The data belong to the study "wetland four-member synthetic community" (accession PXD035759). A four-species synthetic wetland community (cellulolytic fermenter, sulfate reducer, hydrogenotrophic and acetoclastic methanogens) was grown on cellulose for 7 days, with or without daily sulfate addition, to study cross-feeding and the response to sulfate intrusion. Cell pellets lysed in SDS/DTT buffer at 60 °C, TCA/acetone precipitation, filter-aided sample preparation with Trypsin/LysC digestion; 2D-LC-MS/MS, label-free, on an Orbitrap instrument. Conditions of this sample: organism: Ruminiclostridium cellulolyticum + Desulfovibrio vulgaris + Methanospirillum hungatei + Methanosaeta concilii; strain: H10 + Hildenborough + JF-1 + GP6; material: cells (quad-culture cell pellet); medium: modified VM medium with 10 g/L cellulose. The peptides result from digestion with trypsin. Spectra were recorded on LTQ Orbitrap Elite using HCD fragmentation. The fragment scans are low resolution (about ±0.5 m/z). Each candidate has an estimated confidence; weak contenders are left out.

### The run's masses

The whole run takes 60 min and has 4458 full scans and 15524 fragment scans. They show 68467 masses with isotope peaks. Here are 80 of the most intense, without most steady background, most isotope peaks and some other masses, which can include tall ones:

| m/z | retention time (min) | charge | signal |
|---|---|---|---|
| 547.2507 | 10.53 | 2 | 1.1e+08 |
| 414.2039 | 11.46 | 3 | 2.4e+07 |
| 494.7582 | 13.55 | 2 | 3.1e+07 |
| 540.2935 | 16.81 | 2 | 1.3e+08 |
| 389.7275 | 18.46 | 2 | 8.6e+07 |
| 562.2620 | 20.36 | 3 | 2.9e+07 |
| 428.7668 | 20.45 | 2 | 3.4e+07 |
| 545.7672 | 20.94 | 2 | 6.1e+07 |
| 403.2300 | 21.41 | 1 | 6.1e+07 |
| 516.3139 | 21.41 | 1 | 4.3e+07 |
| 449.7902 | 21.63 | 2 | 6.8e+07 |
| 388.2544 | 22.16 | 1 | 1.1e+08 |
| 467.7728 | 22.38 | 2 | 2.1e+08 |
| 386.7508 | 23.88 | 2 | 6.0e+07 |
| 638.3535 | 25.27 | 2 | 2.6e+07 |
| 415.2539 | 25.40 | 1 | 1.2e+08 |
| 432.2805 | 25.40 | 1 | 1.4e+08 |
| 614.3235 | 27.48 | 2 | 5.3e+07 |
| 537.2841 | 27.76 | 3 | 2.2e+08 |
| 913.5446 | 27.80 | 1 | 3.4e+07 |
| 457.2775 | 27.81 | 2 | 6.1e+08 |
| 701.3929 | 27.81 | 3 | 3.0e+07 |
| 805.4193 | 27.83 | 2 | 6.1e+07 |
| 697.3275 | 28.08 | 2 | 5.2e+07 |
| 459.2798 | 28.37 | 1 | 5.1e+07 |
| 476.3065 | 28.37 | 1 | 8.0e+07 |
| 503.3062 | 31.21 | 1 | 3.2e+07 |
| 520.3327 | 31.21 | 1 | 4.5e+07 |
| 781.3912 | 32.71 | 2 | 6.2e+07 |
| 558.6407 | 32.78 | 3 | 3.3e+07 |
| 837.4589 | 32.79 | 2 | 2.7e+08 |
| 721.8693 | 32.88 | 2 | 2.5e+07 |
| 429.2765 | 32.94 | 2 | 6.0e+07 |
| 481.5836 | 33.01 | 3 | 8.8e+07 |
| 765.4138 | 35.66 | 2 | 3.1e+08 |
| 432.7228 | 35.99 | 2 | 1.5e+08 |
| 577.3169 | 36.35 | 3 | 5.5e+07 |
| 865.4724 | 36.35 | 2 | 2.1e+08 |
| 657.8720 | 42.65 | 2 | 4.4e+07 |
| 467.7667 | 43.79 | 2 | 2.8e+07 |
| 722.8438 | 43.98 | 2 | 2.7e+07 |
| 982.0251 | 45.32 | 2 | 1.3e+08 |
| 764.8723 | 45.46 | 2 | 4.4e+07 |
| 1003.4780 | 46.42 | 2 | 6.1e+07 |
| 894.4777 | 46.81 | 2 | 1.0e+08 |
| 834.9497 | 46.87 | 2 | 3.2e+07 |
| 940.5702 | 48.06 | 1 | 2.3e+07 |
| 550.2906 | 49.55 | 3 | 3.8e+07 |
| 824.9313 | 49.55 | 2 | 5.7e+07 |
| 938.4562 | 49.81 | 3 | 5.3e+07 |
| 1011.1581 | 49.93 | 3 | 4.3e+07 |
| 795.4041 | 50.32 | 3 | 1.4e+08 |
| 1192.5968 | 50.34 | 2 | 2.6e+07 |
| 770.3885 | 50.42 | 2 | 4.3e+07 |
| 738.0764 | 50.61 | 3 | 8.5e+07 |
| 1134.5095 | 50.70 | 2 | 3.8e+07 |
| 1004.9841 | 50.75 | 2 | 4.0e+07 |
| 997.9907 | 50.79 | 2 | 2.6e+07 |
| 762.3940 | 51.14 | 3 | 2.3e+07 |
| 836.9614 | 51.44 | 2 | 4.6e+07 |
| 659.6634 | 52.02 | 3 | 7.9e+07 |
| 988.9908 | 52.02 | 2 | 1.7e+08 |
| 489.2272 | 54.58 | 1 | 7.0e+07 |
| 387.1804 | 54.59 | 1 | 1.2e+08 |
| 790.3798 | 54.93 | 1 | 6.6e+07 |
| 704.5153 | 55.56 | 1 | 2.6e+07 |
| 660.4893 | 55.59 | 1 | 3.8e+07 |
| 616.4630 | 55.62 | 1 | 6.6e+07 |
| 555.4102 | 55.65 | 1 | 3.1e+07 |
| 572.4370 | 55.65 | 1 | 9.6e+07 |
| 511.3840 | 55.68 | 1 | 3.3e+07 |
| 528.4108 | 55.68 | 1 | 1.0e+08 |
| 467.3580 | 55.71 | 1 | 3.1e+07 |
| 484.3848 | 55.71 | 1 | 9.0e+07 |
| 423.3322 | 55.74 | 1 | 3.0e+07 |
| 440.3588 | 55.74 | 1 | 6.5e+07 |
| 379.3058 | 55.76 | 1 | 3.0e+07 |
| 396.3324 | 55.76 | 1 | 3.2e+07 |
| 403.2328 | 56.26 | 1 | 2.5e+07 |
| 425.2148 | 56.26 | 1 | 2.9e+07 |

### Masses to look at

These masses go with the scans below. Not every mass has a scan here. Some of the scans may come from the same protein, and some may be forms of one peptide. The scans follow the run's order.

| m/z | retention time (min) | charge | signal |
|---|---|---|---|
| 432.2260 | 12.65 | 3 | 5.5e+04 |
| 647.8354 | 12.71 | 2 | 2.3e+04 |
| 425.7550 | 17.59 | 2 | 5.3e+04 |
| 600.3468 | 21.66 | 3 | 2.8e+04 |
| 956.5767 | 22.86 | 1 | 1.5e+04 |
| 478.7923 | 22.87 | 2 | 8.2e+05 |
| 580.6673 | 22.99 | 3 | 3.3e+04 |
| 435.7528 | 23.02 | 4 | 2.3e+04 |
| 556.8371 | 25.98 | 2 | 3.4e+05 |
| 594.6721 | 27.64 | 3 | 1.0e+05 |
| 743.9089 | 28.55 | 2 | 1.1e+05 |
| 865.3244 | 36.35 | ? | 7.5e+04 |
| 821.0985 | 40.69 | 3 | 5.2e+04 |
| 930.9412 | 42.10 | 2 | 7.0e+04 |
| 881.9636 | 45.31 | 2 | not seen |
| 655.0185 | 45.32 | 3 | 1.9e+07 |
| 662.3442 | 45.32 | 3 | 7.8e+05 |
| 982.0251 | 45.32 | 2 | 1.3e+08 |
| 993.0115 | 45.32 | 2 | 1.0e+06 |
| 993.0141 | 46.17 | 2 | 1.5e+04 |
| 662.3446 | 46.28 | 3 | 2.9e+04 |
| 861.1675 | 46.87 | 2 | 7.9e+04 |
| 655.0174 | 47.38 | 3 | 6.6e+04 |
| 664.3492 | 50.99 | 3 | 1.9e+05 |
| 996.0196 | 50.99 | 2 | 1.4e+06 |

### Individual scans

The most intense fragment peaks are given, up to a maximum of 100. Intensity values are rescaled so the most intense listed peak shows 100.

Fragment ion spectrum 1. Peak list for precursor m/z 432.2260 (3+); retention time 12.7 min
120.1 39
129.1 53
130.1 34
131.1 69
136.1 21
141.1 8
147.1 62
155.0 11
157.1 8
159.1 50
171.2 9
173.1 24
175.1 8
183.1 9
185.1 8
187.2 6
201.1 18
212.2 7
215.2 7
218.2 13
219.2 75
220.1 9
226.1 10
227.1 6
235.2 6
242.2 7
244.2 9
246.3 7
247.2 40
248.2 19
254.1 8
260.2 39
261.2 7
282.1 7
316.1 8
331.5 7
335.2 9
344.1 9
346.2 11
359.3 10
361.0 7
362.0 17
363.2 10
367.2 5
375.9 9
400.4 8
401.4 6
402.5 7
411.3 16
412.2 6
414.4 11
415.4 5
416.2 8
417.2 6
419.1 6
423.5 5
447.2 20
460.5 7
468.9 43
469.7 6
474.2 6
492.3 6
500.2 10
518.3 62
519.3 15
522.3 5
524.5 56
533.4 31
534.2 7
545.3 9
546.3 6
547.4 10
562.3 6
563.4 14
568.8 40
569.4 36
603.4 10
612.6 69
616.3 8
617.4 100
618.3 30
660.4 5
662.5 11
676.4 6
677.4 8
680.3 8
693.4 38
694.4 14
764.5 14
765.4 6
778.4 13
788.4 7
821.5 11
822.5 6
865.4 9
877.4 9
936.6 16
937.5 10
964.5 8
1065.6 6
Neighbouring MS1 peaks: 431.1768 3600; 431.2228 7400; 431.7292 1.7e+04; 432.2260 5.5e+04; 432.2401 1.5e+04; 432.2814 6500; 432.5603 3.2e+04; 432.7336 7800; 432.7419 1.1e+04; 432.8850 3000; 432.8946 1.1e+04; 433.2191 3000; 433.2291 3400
Sequences that fit:
1. ASAEDKGNYVIK, 99%
Source protein: SLH domain-containing protein (Ccel_3398, B8I1Q1)
Annotated peaks: a2 131.1; y11²⁺ 612.6; b10²⁺ 518.3; y1 147.1; y1-H2O 129.1; b2 159.1; y8²⁺ or b9²⁺ 468.9; y10²⁺ 568.8; y2 260.2; y6 693.4; y9²⁺ 533.4; imm Y 136.1; y8 936.6; y7²⁺ 411.3; y6 isotope 694.4; y7 821.5; y8 isotope 937.5; y3 359.3; y11-H2O²⁺ 603.4; b2-H2O 141.1; b3-H2O 212.2; y2-H2O 242.2; b5 474.2; y7 isotope 822.5; y9 1065.6; y4 522.3

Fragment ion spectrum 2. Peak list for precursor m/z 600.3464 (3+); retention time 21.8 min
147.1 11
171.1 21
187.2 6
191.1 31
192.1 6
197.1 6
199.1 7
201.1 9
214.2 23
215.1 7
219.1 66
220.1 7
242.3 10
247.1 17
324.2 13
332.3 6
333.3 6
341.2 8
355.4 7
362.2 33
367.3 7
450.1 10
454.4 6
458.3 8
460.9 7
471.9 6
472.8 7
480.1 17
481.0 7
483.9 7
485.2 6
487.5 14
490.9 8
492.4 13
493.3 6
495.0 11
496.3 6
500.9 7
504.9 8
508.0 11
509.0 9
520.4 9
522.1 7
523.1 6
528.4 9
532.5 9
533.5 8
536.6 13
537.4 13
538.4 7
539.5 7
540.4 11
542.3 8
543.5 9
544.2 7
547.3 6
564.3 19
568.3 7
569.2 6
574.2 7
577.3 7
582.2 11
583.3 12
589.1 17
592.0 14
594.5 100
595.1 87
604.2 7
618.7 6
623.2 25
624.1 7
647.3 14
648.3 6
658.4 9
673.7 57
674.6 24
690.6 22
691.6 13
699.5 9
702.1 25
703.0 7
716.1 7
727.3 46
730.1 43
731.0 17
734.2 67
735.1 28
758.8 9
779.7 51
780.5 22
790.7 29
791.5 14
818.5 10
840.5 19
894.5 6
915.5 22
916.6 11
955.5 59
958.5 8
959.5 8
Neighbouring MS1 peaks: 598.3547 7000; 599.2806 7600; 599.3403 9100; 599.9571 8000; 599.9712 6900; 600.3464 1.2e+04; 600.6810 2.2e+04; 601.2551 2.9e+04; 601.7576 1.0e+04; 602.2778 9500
Sequences that fit:
1. QIVLTSNKPLKEDSVK, 98%
Source protein: SLH domain-containing protein (Ccel_3398, B8I1Q1)
Annotated peaks: p-H2O³⁺ 594.5; b13²⁺ 734.2; y12²⁺ 673.7; y14²⁺ 779.7; y13²⁺ 730.1; y11²⁺ 623.2; a2 214.2; y8 915.5; b3-NH3 324.2; y8 isotope 916.6; y1 147.1; b2 242.3; y7 818.5; y8²⁺ 458.3; b3 341.2; y5 577.3; b4 454.4; y3 333.3

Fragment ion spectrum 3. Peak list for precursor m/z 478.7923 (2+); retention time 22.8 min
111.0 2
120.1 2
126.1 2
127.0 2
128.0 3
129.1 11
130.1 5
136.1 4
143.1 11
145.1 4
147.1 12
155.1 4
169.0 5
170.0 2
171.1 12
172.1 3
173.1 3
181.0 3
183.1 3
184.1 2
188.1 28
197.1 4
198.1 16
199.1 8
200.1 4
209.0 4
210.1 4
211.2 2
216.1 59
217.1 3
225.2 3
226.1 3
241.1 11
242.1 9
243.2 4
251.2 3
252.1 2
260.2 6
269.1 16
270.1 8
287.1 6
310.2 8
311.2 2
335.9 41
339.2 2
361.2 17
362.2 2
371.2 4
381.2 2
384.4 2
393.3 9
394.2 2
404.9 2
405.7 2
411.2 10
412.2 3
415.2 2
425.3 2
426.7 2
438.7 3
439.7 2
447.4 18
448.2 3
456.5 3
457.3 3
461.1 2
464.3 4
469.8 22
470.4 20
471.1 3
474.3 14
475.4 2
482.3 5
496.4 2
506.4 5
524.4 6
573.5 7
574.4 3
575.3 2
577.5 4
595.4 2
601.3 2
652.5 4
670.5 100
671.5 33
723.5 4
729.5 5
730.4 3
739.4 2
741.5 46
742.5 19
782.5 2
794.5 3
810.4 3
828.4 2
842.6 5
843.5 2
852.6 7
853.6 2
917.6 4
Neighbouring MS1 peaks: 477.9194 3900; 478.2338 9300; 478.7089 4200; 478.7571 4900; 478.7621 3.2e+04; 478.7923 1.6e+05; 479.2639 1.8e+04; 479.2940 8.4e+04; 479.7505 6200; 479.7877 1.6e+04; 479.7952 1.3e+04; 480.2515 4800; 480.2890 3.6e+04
Sequences that fit:
1. NTAPVLTLK, 99%
Source protein: SLH domain-containing protein (Ccel_3398, B8I1Q1)
Annotated peaks: y6 670.5; b2 216.1; y7 741.5; y6²⁺ 335.9; y6 isotope 671.5; a2 188.1; p-H2O²⁺ 469.8; y7 isotope 742.5; y3 361.2; b2-H2O 198.1; b3-H2O 269.1; y4 474.3; y1 147.1; y1-H2O 129.1; y5 573.5; b3 287.1; y2 260.2; y8 842.6; y6-H2O 652.5; y7-H2O 723.5; y5 isotope 574.4; b8 810.4; y4-NH3 457.3; y3 isotope 362.2; y4 isotope 475.4; y8 isotope 843.5

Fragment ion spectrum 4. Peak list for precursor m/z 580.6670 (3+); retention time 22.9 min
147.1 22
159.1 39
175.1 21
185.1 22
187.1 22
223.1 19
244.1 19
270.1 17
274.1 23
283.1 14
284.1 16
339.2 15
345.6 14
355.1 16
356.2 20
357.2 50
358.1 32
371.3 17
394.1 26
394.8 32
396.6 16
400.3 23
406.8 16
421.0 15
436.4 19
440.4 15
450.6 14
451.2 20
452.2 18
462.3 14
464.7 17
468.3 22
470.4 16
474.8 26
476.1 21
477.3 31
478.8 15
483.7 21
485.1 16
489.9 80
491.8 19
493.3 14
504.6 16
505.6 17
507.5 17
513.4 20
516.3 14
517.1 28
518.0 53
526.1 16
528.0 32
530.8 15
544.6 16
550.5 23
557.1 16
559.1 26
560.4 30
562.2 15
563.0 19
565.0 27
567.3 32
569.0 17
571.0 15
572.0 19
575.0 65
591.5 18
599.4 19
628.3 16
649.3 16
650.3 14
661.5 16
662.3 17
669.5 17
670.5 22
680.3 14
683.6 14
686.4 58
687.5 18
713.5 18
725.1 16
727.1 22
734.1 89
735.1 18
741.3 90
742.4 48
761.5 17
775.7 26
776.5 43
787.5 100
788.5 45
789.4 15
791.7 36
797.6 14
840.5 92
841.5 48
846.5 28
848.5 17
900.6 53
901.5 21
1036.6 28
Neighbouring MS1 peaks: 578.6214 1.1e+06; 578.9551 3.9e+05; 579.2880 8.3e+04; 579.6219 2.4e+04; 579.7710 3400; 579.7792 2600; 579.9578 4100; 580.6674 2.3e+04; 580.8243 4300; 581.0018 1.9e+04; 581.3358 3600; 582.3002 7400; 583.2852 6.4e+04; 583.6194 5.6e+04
Sequences that fit:
1. SADPKQ(deam)IVLTSNKPLK, 95%
Source protein: SLH domain-containing protein (Ccel_3398, B8I1Q1)
Annotated peaks: y7 787.5; b8 840.5; b7 or b14²⁺ 741.3; y13²⁺ 734.1; y13³⁺ 489.9; p-H2O³⁺ 575.0; y6 686.4; y8 900.6; y3 357.2; b8 isotope 841.5; y7 isotope 788.5; b2 159.1; y14²⁺ 791.7; b10²⁺ 528.0; b9²⁺ 477.3; b3 274.1; y4-NH3 or b9-H2O²⁺ 468.3; y1 147.1; y8 isotope 901.5; y5 599.4; y6 isotope 687.5; b6 or b12²⁺ 628.3; y10²⁺ 557.1; b8²⁺ 421.0; b15²⁺ 797.6

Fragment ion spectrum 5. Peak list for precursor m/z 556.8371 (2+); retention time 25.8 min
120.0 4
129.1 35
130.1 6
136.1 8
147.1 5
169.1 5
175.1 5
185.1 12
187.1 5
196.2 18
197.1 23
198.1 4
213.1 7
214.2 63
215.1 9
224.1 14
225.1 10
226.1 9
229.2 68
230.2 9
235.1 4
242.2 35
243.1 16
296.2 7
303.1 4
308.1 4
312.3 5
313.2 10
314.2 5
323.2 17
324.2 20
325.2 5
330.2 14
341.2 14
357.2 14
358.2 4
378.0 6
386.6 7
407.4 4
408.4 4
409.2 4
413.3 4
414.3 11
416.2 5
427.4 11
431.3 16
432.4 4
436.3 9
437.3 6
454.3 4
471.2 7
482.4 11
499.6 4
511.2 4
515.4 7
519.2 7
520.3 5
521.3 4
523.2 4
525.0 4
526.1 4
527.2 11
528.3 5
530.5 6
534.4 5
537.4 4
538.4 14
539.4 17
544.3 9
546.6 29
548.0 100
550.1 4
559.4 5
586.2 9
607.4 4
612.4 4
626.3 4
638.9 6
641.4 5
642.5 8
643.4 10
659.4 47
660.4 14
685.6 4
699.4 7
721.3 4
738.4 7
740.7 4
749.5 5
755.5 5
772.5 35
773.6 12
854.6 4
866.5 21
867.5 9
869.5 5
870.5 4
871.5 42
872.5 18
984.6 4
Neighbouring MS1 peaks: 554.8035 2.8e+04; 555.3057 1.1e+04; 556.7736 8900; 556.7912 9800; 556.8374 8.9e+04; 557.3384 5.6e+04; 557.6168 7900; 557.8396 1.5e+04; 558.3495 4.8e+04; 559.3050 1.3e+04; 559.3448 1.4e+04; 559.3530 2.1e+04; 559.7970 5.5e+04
Relative to scan 2, this peptide measures about 686.36 Da lighter. Recurring here: scan 2's b2 and b3. Moved by the same mass, divided by the ion's charge: scan 2's y8 to 229.2 (y2 here), y12²⁺ to 330.2 (y6²⁺ here).
Sequences that fit:
1. QIVLTSNKPL, 99%
Source protein: SLH domain-containing protein (Ccel_3398, B8I1Q1)
Annotated peaks: p-H2O²⁺ 548.0; y2 229.2; a2 214.2; y6 659.4; y8 871.5; b2 242.2; y7 772.5; b8-H2O 866.5; b3-NH3 324.2; y8 isotope 872.5; b3-H2O 323.2; y6²⁺ 330.2; b3 341.2; y3 357.2; y6 isotope 660.4; b2-H2O 224.1; b5-NH3 538.4; y7 isotope 773.6; y8-H2O²⁺ 427.4; a3 313.2; b4-H2O 436.3; b6 642.5; y4 471.2; b7-H2O 738.4; y6-H2O 641.4; y7-NH3 755.5; y9 984.6; y8-NH3 854.6; y3 isotope 358.2; b5-H2O 537.4

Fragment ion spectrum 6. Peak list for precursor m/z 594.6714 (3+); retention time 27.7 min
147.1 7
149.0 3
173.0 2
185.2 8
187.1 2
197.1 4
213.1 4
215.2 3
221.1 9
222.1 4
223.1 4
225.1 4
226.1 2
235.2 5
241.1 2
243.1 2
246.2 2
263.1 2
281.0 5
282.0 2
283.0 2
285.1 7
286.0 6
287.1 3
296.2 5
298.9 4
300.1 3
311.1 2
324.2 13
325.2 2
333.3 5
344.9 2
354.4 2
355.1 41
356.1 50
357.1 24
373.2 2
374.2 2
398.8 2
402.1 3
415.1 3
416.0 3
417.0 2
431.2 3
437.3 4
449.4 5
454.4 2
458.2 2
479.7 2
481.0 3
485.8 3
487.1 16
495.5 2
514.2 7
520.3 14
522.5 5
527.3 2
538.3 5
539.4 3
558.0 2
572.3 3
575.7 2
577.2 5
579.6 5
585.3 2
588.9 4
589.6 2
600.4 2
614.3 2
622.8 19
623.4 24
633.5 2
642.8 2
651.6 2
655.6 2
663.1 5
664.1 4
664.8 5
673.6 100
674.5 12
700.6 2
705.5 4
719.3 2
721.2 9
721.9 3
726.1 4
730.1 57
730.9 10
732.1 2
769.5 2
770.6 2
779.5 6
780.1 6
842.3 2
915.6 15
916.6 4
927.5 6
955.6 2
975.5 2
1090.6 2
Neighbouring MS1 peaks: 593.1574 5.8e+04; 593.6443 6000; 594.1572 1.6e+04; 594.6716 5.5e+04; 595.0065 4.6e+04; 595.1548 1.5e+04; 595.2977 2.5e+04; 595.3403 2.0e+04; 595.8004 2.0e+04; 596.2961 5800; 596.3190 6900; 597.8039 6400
Relative to scan 2, the neutral mass is about 17.03 Da lighter. The peaks in common include that scan's y1, y3, y5, y8, y11²⁺, y12²⁺, y13²⁺ and y14²⁺. Shifted by that mass: that scan's b2 to 225.1, b3 to 324.2, b4 to 437.3.
Sequences that fit:
1. (pyro)-QIVLTSNKPLKEDSVK, 99%
Source protein: SLH domain-containing protein (Ccel_3398, B8I1Q1)
Annotated peaks: y12²⁺ 673.6; y13²⁺ 730.1; y11²⁺ 622.8; y13³⁺ 487.1; y8 915.6; b5-H2O or y14³⁺ 520.3; b3 324.2; y13-H2O²⁺ or b7-H2O 721.2; y1 147.1; y14²⁺ 779.5; y5 577.2; y9²⁺ 522.5; b5 538.3; y3 333.3; a3 296.2; a2 197.1; b4 437.3; y8 isotope 916.6; y6 705.5; b2 225.1; y2 246.2

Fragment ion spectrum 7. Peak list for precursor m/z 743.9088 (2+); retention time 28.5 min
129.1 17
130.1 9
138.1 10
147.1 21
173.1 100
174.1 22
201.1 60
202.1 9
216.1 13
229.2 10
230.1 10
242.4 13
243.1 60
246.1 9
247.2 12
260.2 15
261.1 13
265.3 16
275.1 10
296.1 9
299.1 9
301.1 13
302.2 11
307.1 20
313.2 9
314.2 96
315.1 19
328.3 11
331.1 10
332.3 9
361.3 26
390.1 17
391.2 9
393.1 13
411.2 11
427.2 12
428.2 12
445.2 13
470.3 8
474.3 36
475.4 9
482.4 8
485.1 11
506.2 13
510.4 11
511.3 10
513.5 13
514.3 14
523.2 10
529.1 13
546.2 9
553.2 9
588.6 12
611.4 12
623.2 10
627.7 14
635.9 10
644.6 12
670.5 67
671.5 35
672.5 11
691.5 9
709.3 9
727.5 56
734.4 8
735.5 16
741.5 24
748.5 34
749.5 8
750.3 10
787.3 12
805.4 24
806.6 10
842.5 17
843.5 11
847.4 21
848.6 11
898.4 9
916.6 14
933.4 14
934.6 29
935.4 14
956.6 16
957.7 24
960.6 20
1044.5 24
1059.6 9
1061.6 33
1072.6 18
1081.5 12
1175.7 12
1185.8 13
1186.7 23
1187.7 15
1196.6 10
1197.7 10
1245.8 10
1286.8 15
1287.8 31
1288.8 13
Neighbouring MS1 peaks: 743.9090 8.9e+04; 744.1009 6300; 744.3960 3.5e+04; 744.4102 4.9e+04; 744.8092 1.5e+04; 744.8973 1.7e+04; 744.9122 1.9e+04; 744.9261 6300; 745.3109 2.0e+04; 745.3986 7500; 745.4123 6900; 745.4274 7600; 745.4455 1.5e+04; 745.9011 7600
Compared with scan 3, the neutral mass is about 530.23 Da heavier. The peaks in common include scan 3's y1, y2, y3, y4, y6, y7 and y8.
Sequences that fit:
1. TVTNDNTAPVLTLK, 99%
Source protein: SLH domain-containing protein (Ccel_3398, B8I1Q1)
Annotated peaks: a2 173.1; y6 670.5; b2 201.1; y4 474.3; y6 isotope 671.5; y3 361.3; y7 741.5; y1 147.1; y8 842.5; y1-H2O 129.1; y9 956.6; y12 1286.8; y2 260.2; b5-NH3 514.3; y11 1185.8; y8 isotope 843.5; y4 isotope 475.4

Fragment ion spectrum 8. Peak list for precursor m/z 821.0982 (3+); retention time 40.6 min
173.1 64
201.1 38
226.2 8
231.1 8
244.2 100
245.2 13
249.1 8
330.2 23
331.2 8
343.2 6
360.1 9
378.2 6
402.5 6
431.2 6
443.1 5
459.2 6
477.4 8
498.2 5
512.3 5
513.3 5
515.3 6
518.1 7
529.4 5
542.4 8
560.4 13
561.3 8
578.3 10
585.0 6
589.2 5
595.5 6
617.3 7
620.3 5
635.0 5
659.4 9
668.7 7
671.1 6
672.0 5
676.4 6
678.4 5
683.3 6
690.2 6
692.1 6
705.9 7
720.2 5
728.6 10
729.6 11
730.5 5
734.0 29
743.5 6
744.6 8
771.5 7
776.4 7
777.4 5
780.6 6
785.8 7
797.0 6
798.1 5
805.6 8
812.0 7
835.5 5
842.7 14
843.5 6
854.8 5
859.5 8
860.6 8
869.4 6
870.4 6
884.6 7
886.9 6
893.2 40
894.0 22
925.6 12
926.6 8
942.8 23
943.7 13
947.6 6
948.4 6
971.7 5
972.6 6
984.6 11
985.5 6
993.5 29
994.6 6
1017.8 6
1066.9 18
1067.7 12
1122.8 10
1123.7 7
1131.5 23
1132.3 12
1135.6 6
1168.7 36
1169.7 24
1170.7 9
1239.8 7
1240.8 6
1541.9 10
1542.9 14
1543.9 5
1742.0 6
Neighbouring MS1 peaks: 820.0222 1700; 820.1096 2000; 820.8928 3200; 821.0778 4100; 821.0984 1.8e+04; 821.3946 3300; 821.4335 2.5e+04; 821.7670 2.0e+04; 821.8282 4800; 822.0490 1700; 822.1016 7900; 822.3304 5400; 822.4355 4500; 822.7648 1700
Sequences that fit:
1. TVEFTVTNDNTAPVLTLKSADPK, 99%
Source protein: SLH domain-containing protein (Ccel_3398, B8I1Q1)
Annotated peaks: y2 244.2; a2 173.1; y17²⁺ 893.2; b2 201.1; y11 1168.7; y19²⁺ 993.5; y11 isotope 1169.7; y18²⁺ 942.8; b3 330.2; y21²⁺ 1131.5; y20²⁺ 1066.9; y16²⁺ 842.7; b5-H2O 560.4; b5 578.3; b6-H2O 659.4; b4 477.4; y8 859.5; y2-H2O 226.2; y12 1239.8; y11²⁺ 585.0; y13²⁺ 671.1; y12 isotope 1240.8; y9 972.6; b4-H2O 459.2

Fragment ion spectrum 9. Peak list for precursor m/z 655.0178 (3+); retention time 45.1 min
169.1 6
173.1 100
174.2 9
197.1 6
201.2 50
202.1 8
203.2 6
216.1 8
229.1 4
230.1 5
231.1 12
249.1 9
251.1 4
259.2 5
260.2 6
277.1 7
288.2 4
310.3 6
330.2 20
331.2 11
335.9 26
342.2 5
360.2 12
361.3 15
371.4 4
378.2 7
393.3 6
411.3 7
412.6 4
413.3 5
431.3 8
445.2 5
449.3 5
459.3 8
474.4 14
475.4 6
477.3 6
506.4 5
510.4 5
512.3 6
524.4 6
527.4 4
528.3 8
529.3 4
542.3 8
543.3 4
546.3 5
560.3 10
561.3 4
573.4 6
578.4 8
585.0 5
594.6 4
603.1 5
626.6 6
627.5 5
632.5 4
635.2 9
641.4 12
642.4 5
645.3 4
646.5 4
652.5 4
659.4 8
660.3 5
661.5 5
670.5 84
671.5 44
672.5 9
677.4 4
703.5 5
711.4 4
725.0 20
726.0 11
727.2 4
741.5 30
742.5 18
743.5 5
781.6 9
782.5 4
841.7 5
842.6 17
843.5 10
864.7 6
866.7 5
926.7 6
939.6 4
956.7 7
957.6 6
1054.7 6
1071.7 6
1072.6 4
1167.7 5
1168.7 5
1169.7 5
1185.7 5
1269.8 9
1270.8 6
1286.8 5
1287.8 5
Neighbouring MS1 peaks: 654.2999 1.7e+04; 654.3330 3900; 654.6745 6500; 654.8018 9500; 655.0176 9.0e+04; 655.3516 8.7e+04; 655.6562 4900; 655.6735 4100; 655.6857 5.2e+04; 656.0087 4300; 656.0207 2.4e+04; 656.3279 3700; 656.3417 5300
Compared with scan 7, the neutral mass is about 476.23 Da heavier. Recurring here: that scan's y3, y4, y6, y7, y8, y9, y11 and y12.
Sequences that fit:
1. TVEFTVTNDNTAPVLTLK, 99%
Source protein: SLH domain-containing protein (Ccel_3398, B8I1Q1)
Annotated peaks: a2 173.1; y6 670.5; b2 201.2; y6 isotope 671.5; y7 741.5; y6²⁺ 335.9; b3 330.2; y7 isotope 742.5; y8 842.6; y3 361.3; y4 474.4; y8 isotope 843.5; b5-H2O 560.3; y12-NH3 1269.8; b4-H2O 459.3; b5 578.4; b6-H2O 659.4; y9 956.7; y5 573.4; y2 260.2; b4 477.3; y12-NH3 isotope 1270.8; y10 1071.7; y4 isotope 475.4; y11 1185.7; y12 1286.8; y10 isotope 1072.6; y6-H2O 652.5; b6 677.4

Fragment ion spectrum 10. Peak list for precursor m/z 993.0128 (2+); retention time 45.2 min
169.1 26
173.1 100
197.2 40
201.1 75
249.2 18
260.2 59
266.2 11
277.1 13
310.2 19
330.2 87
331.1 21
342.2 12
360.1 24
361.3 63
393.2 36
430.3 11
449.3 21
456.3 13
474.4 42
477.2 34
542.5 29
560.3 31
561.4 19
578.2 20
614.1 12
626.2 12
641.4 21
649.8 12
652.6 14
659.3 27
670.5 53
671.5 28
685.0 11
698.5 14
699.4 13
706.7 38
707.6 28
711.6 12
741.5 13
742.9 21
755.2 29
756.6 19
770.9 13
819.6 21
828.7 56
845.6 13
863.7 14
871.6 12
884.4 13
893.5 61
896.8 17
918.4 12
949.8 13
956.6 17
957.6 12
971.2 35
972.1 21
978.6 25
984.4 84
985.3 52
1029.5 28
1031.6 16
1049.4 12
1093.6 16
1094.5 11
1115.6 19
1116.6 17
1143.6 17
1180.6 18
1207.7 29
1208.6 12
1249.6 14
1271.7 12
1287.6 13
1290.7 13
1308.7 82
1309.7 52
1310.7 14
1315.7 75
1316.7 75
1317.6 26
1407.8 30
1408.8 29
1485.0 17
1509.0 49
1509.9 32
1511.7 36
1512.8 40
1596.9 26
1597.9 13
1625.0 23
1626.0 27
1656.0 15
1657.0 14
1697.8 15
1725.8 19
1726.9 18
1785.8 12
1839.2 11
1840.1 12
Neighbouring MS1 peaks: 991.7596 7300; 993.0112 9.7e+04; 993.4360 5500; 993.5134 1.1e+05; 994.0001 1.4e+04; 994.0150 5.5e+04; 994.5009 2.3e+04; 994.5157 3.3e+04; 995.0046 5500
Against scan 9, this peptide measures about 21.98 Da heavier. Shared peaks include that scan's b4, b5, y2, y3, y4, y6, y7 and y9. Moved by the same mass: that scan's y10 to 1093.6, y11 to 1207.7, y12 to 1308.7.
Sequences that fit:
1. TVEFTVTNDNTAPVLTLK + a sodium ion in place of a proton (+21.982 Da) (site open), 90%
Source protein: SLH domain-containing protein (Ccel_3398, B8I1Q1)
Annotated peaks: a2 173.1; b3 330.2; p-H2O²⁺ 984.4; y12 1308.7; b12 1315.7; b2 201.1; b12 isotope 1316.7; y3 361.3; y2 260.2; y15²⁺ 828.7; y6 670.5; y12 isotope 1309.7; y14 1509.0; y4 474.4; b14 isotope 1512.8; b14 1511.7; b4 477.2; y14 isotope 1509.9; b5-H2O 560.3; y13 1407.8; y14²⁺ 755.2; y11 1207.7; y13 isotope 1408.8; b9 1029.5; y6 isotope 671.5; a4 449.3; b5 578.2; b16 1725.8; b16 isotope 1726.9; y9 956.6; b10 1143.6; y10 1093.6; y15 1656.0; a16 1697.8; y15 isotope 1657.0; y12-H2O 1290.7; y7 741.5; y11 isotope 1208.6; y9 isotope 957.6; y10 isotope 1094.5

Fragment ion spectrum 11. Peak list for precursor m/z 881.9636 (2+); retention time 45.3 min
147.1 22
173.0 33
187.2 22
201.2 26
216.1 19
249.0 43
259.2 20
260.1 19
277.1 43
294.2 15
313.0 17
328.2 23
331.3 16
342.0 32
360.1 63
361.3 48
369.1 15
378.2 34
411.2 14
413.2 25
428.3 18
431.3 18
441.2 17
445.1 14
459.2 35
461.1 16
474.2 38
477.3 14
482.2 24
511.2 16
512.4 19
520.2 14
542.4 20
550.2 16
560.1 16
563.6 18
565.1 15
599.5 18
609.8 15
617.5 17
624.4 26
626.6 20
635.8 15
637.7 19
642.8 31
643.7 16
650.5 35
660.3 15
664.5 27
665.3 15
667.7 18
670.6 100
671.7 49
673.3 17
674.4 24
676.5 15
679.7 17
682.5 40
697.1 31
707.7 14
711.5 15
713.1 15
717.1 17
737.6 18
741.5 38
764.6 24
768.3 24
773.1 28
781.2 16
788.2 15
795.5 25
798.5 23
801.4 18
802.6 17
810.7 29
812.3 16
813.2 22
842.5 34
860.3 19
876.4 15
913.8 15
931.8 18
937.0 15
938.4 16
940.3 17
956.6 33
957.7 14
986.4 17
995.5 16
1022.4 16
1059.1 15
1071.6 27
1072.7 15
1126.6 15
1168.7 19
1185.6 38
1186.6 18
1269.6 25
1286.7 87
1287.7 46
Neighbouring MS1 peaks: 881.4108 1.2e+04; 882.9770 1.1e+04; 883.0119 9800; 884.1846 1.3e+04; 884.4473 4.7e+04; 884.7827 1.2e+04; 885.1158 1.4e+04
Against scan 9, the neutral mass is about 200.12 Da lighter. Recurring here: scan 9's y4, y6, y7, y8, y9, y10, y11 and y12. Moved by the same mass: scan 9's b4 to 277.1 (b2 here), b5 to 378.2 (b3 here), b6 to 477.3 (b4 here).
Sequences that fit:
1. EFTVTNDNTAPVLTLK, 99%
Source protein: SLH domain-containing protein (Ccel_3398, B8I1Q1)
Annotated peaks: y6 670.6; y12 1286.7; b3-H2O 360.1; y6 isotope 671.7; y3 361.3; y12 isotope 1287.7; b2 277.1; a2 249.0; y7 741.5; y4 474.2; y11 1185.6; b4-H2O 459.2; y8 842.5; b3 378.2; y9 956.6; y10 1071.6; y12-NH3 1269.6; y1 147.1; b2-H2O 259.2; y11-NH3 1168.7; y11 isotope 1186.6; b9 1022.4; a5 550.2; y10 isotope 1072.7; b4 477.3; y9 isotope 957.7

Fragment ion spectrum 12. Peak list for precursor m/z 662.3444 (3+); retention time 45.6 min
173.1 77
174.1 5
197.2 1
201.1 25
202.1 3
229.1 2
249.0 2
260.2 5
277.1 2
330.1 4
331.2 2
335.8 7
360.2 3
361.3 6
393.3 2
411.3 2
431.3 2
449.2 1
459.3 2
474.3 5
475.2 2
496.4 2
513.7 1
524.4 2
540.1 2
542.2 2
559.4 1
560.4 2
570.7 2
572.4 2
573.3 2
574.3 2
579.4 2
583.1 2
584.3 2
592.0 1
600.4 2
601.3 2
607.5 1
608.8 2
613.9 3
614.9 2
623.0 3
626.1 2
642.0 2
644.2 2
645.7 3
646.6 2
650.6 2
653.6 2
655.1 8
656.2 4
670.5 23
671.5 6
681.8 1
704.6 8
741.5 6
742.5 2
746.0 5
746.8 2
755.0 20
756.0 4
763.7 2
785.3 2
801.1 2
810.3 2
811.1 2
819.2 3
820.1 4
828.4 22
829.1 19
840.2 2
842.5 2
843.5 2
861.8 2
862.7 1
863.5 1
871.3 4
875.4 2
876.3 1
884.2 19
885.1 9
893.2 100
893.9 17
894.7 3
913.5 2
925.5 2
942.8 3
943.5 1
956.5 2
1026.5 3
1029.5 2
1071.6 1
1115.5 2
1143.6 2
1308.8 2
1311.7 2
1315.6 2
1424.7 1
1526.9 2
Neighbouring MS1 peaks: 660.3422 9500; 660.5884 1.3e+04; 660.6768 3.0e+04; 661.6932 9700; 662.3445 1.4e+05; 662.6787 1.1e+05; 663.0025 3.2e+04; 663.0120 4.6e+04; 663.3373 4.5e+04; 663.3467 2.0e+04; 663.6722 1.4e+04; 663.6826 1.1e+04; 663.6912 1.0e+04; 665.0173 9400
The same neutral mass as scan 10, at another charge and at about the same time. Recurring here: that scan's b3, y2, y3, y4, y6, y7, y14²⁺ and y15²⁺.
Sequences that fit:
1. TVEFTVTNDNTAPVLTLK, carrying a sodium ion in place of a proton (+21.982 Da) at an undetermined site, 90%
Source protein: SLH domain-containing protein (Ccel_3398, B8I1Q1)
Annotated peaks: y16²⁺ 893.2; a2 173.1; b2 201.1; y6 670.5; y15²⁺ 828.4; y14²⁺ 755.0; y16-H2O²⁺ 884.2; y12²⁺ 655.1; y13²⁺ 704.6; y6²⁺ 335.8; y7 741.5; y6 isotope 671.5; y3 361.3; y4 474.3; y2 260.2; y14-H2O²⁺ 746.0; b3 330.1; b11-H2O²⁺ 613.9; y5 573.3; y8 842.5; y7 isotope 742.5; y4 isotope 475.2

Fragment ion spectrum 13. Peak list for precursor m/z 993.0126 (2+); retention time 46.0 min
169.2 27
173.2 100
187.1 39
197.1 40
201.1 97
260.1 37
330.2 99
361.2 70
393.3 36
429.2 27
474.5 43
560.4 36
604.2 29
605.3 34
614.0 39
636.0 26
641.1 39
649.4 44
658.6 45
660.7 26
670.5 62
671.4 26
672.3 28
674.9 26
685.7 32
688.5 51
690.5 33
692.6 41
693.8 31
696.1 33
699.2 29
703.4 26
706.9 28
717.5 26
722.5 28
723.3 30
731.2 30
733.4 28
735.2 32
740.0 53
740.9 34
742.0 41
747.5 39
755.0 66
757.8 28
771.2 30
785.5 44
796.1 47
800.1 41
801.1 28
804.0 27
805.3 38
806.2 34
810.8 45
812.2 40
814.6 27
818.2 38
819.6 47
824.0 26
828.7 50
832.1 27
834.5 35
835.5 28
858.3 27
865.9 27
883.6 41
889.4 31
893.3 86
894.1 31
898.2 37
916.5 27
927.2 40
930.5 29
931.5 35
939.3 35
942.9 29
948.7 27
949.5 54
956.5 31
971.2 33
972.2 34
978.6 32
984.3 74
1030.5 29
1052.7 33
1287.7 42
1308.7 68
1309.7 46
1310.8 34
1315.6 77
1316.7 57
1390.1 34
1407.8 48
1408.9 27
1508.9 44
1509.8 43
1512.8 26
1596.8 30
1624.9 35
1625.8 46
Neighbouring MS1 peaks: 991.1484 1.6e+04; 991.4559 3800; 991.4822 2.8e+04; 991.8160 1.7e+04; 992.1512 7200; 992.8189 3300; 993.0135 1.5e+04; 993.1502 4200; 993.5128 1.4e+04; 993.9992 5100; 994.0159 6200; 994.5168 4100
Same precursor as scan 10. Recurring here: that scan's y4, y6, y9, y12, y13, y14, y14²⁺ and y15²⁺.
Sequences that fit:
1. TVEFTVTNDNTAPVLTLK and a sodium ion in place of a proton (+21.982 Da), position not fixed by the fragments, 90%
Source protein: SLH domain-containing protein (Ccel_3398, B8I1Q1)
Annotated peaks: a2 173.2; b3 330.2; b2 201.1; b12 1315.6; p-H2O²⁺ 984.3; y3 361.2; y12 1308.7; y14²⁺ 755.0; y6 670.5; b12 isotope 1316.7; y15²⁺ 828.7; y13 1407.8; y12 isotope 1309.7; y14 1508.9; y4 474.5; y14 isotope 1509.8; y2 260.1; y9 956.5; y11²⁺ 604.2; y13 isotope 1408.9; y6 isotope 671.4

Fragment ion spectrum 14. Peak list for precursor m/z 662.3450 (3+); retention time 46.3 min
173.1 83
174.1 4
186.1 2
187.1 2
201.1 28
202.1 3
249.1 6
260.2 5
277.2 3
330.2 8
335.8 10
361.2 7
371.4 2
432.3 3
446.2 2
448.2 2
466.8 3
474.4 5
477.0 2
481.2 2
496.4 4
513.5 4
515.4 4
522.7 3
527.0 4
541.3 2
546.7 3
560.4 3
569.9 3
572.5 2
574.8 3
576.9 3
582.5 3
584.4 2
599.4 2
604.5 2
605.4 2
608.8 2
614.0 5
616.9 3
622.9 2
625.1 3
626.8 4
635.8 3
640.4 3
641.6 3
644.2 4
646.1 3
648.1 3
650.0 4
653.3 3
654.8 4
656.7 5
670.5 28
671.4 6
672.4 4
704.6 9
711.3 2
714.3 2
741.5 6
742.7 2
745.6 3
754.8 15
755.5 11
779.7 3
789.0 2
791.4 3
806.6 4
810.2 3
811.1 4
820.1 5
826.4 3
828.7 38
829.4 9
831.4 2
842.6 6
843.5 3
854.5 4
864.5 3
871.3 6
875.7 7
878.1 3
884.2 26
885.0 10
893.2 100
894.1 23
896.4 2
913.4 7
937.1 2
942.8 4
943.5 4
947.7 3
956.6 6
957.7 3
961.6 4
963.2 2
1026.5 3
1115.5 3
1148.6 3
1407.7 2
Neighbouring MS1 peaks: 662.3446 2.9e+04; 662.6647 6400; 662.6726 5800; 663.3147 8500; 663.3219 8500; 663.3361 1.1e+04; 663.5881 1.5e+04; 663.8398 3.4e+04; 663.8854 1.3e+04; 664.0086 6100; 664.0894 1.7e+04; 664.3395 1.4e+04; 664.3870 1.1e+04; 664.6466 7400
Same precursor as scan 12. Shared peaks include scan 12's y6, y6²⁺, y7, y8, y13²⁺, y14²⁺, y15²⁺ and y16²⁺.
Sequences that fit:
1. TVEFTVTNDNTAPVLTLK + a sodium ion in place of a proton (+21.982 Da) (site open), 90%
Source protein: SLH domain-containing protein (Ccel_3398, B8I1Q1)
Annotated peaks: y16²⁺ 893.2; a2 173.1; y15²⁺ 828.7; b2 201.1; y6 670.5; y16-H2O²⁺ 884.2; y14²⁺ 754.8; y6²⁺ 335.8; y13²⁺ 704.6; b3 330.2; y3 361.2; y7 741.5; y8 842.6; y6 isotope 671.4; y9 956.6; y4 474.4; y2 260.2; y8 isotope 843.5; y9 isotope 957.7; y11²⁺ 604.5; y7 isotope 742.7; y13 1407.7

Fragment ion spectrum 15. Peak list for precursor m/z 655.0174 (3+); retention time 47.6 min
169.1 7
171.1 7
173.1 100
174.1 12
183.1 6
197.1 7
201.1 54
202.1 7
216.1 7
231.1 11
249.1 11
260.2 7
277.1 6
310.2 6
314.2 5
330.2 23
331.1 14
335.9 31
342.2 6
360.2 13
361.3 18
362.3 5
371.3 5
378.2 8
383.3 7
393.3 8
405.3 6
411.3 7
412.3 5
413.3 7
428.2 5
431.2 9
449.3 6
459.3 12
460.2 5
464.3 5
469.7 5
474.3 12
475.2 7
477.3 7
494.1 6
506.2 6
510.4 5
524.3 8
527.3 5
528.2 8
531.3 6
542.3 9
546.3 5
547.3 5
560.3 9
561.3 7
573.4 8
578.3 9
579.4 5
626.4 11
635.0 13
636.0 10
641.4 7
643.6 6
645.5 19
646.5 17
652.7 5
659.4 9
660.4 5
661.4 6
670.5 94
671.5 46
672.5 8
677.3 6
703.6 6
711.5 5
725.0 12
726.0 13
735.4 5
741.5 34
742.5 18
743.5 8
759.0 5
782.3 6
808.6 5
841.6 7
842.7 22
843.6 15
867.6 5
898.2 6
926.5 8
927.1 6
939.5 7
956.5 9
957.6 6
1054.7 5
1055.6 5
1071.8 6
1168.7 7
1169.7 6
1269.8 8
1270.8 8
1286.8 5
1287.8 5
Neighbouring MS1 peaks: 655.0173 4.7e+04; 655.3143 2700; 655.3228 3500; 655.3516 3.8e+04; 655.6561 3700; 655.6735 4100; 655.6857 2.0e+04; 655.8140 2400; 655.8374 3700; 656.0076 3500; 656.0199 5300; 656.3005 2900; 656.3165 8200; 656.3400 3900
The same precursor as scan 9, but 2 min later. Recurring here: scan 9's y4, y5, y6, y6²⁺, y7, y8, y9 and y12.
Sequences that fit:
1. TVEFTVTNDNTAPVLTLK, 99%
Source protein: SLH domain-containing protein (Ccel_3398, B8I1Q1)
Annotated peaks: a2 173.1; y6 670.5; b2 201.1; y6 isotope 671.5; y7 741.5; y6²⁺ 335.9; b3 330.2; y8 842.7; y3 361.3; y7 isotope 742.5; y8 isotope 843.6; y12-H2O²⁺ 635.0; b4-H2O 459.3; y4 474.3; b5 578.3; b6-H2O 659.4; b5-H2O 560.3; y9 956.5; y5 573.4; y2 260.2; b4 477.3; b6 677.3; b2-H2O 183.1; y9 isotope 957.6; y12 1286.8; y12 isotope 1287.8; y7²⁺ 371.3; y3 isotope 362.3; b6-H2O isotope 660.4

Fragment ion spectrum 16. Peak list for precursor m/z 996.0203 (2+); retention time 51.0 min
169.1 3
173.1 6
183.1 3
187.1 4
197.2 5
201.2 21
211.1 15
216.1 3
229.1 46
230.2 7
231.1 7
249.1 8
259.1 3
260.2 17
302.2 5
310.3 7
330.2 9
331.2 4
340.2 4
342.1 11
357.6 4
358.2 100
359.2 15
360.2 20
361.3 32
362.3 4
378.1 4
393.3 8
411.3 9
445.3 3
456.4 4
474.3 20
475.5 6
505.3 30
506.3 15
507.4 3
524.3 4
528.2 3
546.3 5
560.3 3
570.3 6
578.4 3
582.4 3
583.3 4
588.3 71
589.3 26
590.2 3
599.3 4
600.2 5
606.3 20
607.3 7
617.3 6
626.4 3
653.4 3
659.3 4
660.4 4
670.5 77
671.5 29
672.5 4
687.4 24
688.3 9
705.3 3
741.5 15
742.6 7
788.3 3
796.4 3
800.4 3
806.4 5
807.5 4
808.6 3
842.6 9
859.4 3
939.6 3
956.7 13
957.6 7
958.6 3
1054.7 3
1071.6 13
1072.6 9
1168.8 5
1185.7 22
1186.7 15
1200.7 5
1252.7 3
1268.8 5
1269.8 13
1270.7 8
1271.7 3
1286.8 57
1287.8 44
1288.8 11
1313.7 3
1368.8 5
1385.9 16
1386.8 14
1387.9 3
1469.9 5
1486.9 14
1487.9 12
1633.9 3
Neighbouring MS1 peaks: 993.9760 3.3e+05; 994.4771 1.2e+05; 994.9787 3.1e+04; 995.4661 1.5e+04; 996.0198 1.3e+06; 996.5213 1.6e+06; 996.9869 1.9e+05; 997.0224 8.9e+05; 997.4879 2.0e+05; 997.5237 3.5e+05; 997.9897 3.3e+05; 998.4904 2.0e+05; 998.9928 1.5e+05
Relative to scan 9, this peptide measures about 27.99 Da heavier. Recurring here: scan 9's y4, y6, y7, y8, y9, y10, y11 and y12. Moved by the same mass: scan 9's b2 to 229.1, b3 to 358.2, b4 to 505.3, b5 to 606.3, b6 to 705.3.
Sequences that fit:
1. (fo)-TVEFTVTNDNTAPVLTLK, 90%
Source protein: SLH domain-containing protein (Ccel_3398, B8I1Q1)
Annotated peaks: b3 358.2; y6 670.5; b5-H2O 588.3; y12 1286.8; b2 229.1; y12 isotope 1287.8; y3 361.3; b4 505.3; y6 isotope 671.5; b5-H2O isotope 589.3; b6-H2O 687.4; y11 1185.7; a2 201.2; b5 606.3; y4 474.3; y2 260.2; y13 1385.9; y7 741.5; b2-H2O 211.1; y11 isotope 1186.7; b3 isotope 359.2; y13 isotope 1386.8; y14 1486.9; y9 956.7; y12-NH3 1269.8; y10 1071.6; y14 isotope 1487.9; a3 330.2; b6-H2O isotope 688.3; y10 isotope 1072.6; y8 842.6; y12-NH3 isotope 1270.7; b5 isotope 607.3; y9 isotope 957.6; y7 isotope 742.6; y4 isotope 475.5; b7 806.4; y12-H2O 1268.8; y14-NH3 1469.9; y13-NH3 1368.8; b3-H2O 340.2; y3 isotope 362.3; y4-H2O 456.4; b7 isotope 807.5; y6-NH3 653.4; y10-NH3 1054.7; y9-NH3 939.6; b6 705.3; y15 1633.9; a5 578.4

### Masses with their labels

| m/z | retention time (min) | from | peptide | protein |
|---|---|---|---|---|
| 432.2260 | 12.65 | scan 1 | ASAEDKGNYVIK | SLH domain-containing protein (B8I1Q1) |
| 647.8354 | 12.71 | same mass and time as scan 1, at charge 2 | ASAEDKGNYVIK | SLH domain-containing protein (B8I1Q1) |
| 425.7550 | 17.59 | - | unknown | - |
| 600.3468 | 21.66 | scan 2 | QIVLTSNKPLKEDSVK | SLH domain-containing protein (B8I1Q1) |
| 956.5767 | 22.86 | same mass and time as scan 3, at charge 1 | NTAPVLTLK | SLH domain-containing protein (B8I1Q1) |
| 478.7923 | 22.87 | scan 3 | NTAPVLTLK | SLH domain-containing protein (B8I1Q1) |
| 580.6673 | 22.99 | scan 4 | SADPKQ(deam)IVLTSNKPLK | SLH domain-containing protein (B8I1Q1) |
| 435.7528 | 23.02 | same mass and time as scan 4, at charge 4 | SADPKQ(deam)IVLTSNKPLK | SLH domain-containing protein (B8I1Q1) |
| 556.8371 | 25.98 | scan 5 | QIVLTSNKPL | SLH domain-containing protein (B8I1Q1) |
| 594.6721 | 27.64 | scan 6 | (pyro)-QIVLTSNKPLKEDSVK | SLH domain-containing protein (B8I1Q1) |
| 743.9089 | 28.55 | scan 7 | TVTNDNTAPVLTLK | SLH domain-containing protein (B8I1Q1) |
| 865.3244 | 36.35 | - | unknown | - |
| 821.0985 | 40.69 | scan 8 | TVEFTVTNDNTAPVLTLKSADPK | SLH domain-containing protein (B8I1Q1) |
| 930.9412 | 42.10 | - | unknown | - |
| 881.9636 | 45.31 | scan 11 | EFTVTNDNTAPVLTLK | SLH domain-containing protein (B8I1Q1) |
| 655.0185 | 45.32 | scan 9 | TVEFTVTNDNTAPVLTLK | SLH domain-containing protein (B8I1Q1) |
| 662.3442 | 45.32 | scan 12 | TVEFTVTNDNTAPVLTLK plus a sodium ion in place of a proton (+21.982 Da), site not determined | SLH domain-containing protein (B8I1Q1) |
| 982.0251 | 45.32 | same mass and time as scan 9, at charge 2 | TVEFTVTNDNTAPVLTLK | SLH domain-containing protein (B8I1Q1) |
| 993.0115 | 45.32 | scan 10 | TVEFTVTNDNTAPVLTLK and a sodium ion in place of a proton (+21.982 Da), position not fixed by the fragments | SLH domain-containing protein (B8I1Q1) |
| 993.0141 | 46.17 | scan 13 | TVEFTVTNDNTAPVLTLK and a sodium ion in place of a proton (+21.982 Da), position not fixed by the fragments | SLH domain-containing protein (B8I1Q1) |
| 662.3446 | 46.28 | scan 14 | TVEFTVTNDNTAPVLTLK with a sodium ion in place of a proton (+21.982 Da); the site is not settled | SLH domain-containing protein (B8I1Q1) |
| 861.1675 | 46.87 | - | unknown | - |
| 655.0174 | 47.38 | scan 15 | TVEFTVTNDNTAPVLTLK | SLH domain-containing protein (B8I1Q1) |
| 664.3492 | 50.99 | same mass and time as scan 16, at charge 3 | (fo)-TVEFTVTNDNTAPVLTLK | SLH domain-containing protein (B8I1Q1) |
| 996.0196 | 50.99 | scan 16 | (fo)-TVEFTVTNDNTAPVLTLK | SLH domain-containing protein (B8I1Q1) |

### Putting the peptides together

- Scans 1, 2, 3, 4, 5, 6, 7, 8, 9, 10, 11, 12, 13, 14, 15 and 16: 9 peptides of SLH domain-containing protein (Ccel_3398, B8I1Q1). These scans cover residues 414-452 and 570-581 of its 974 residues.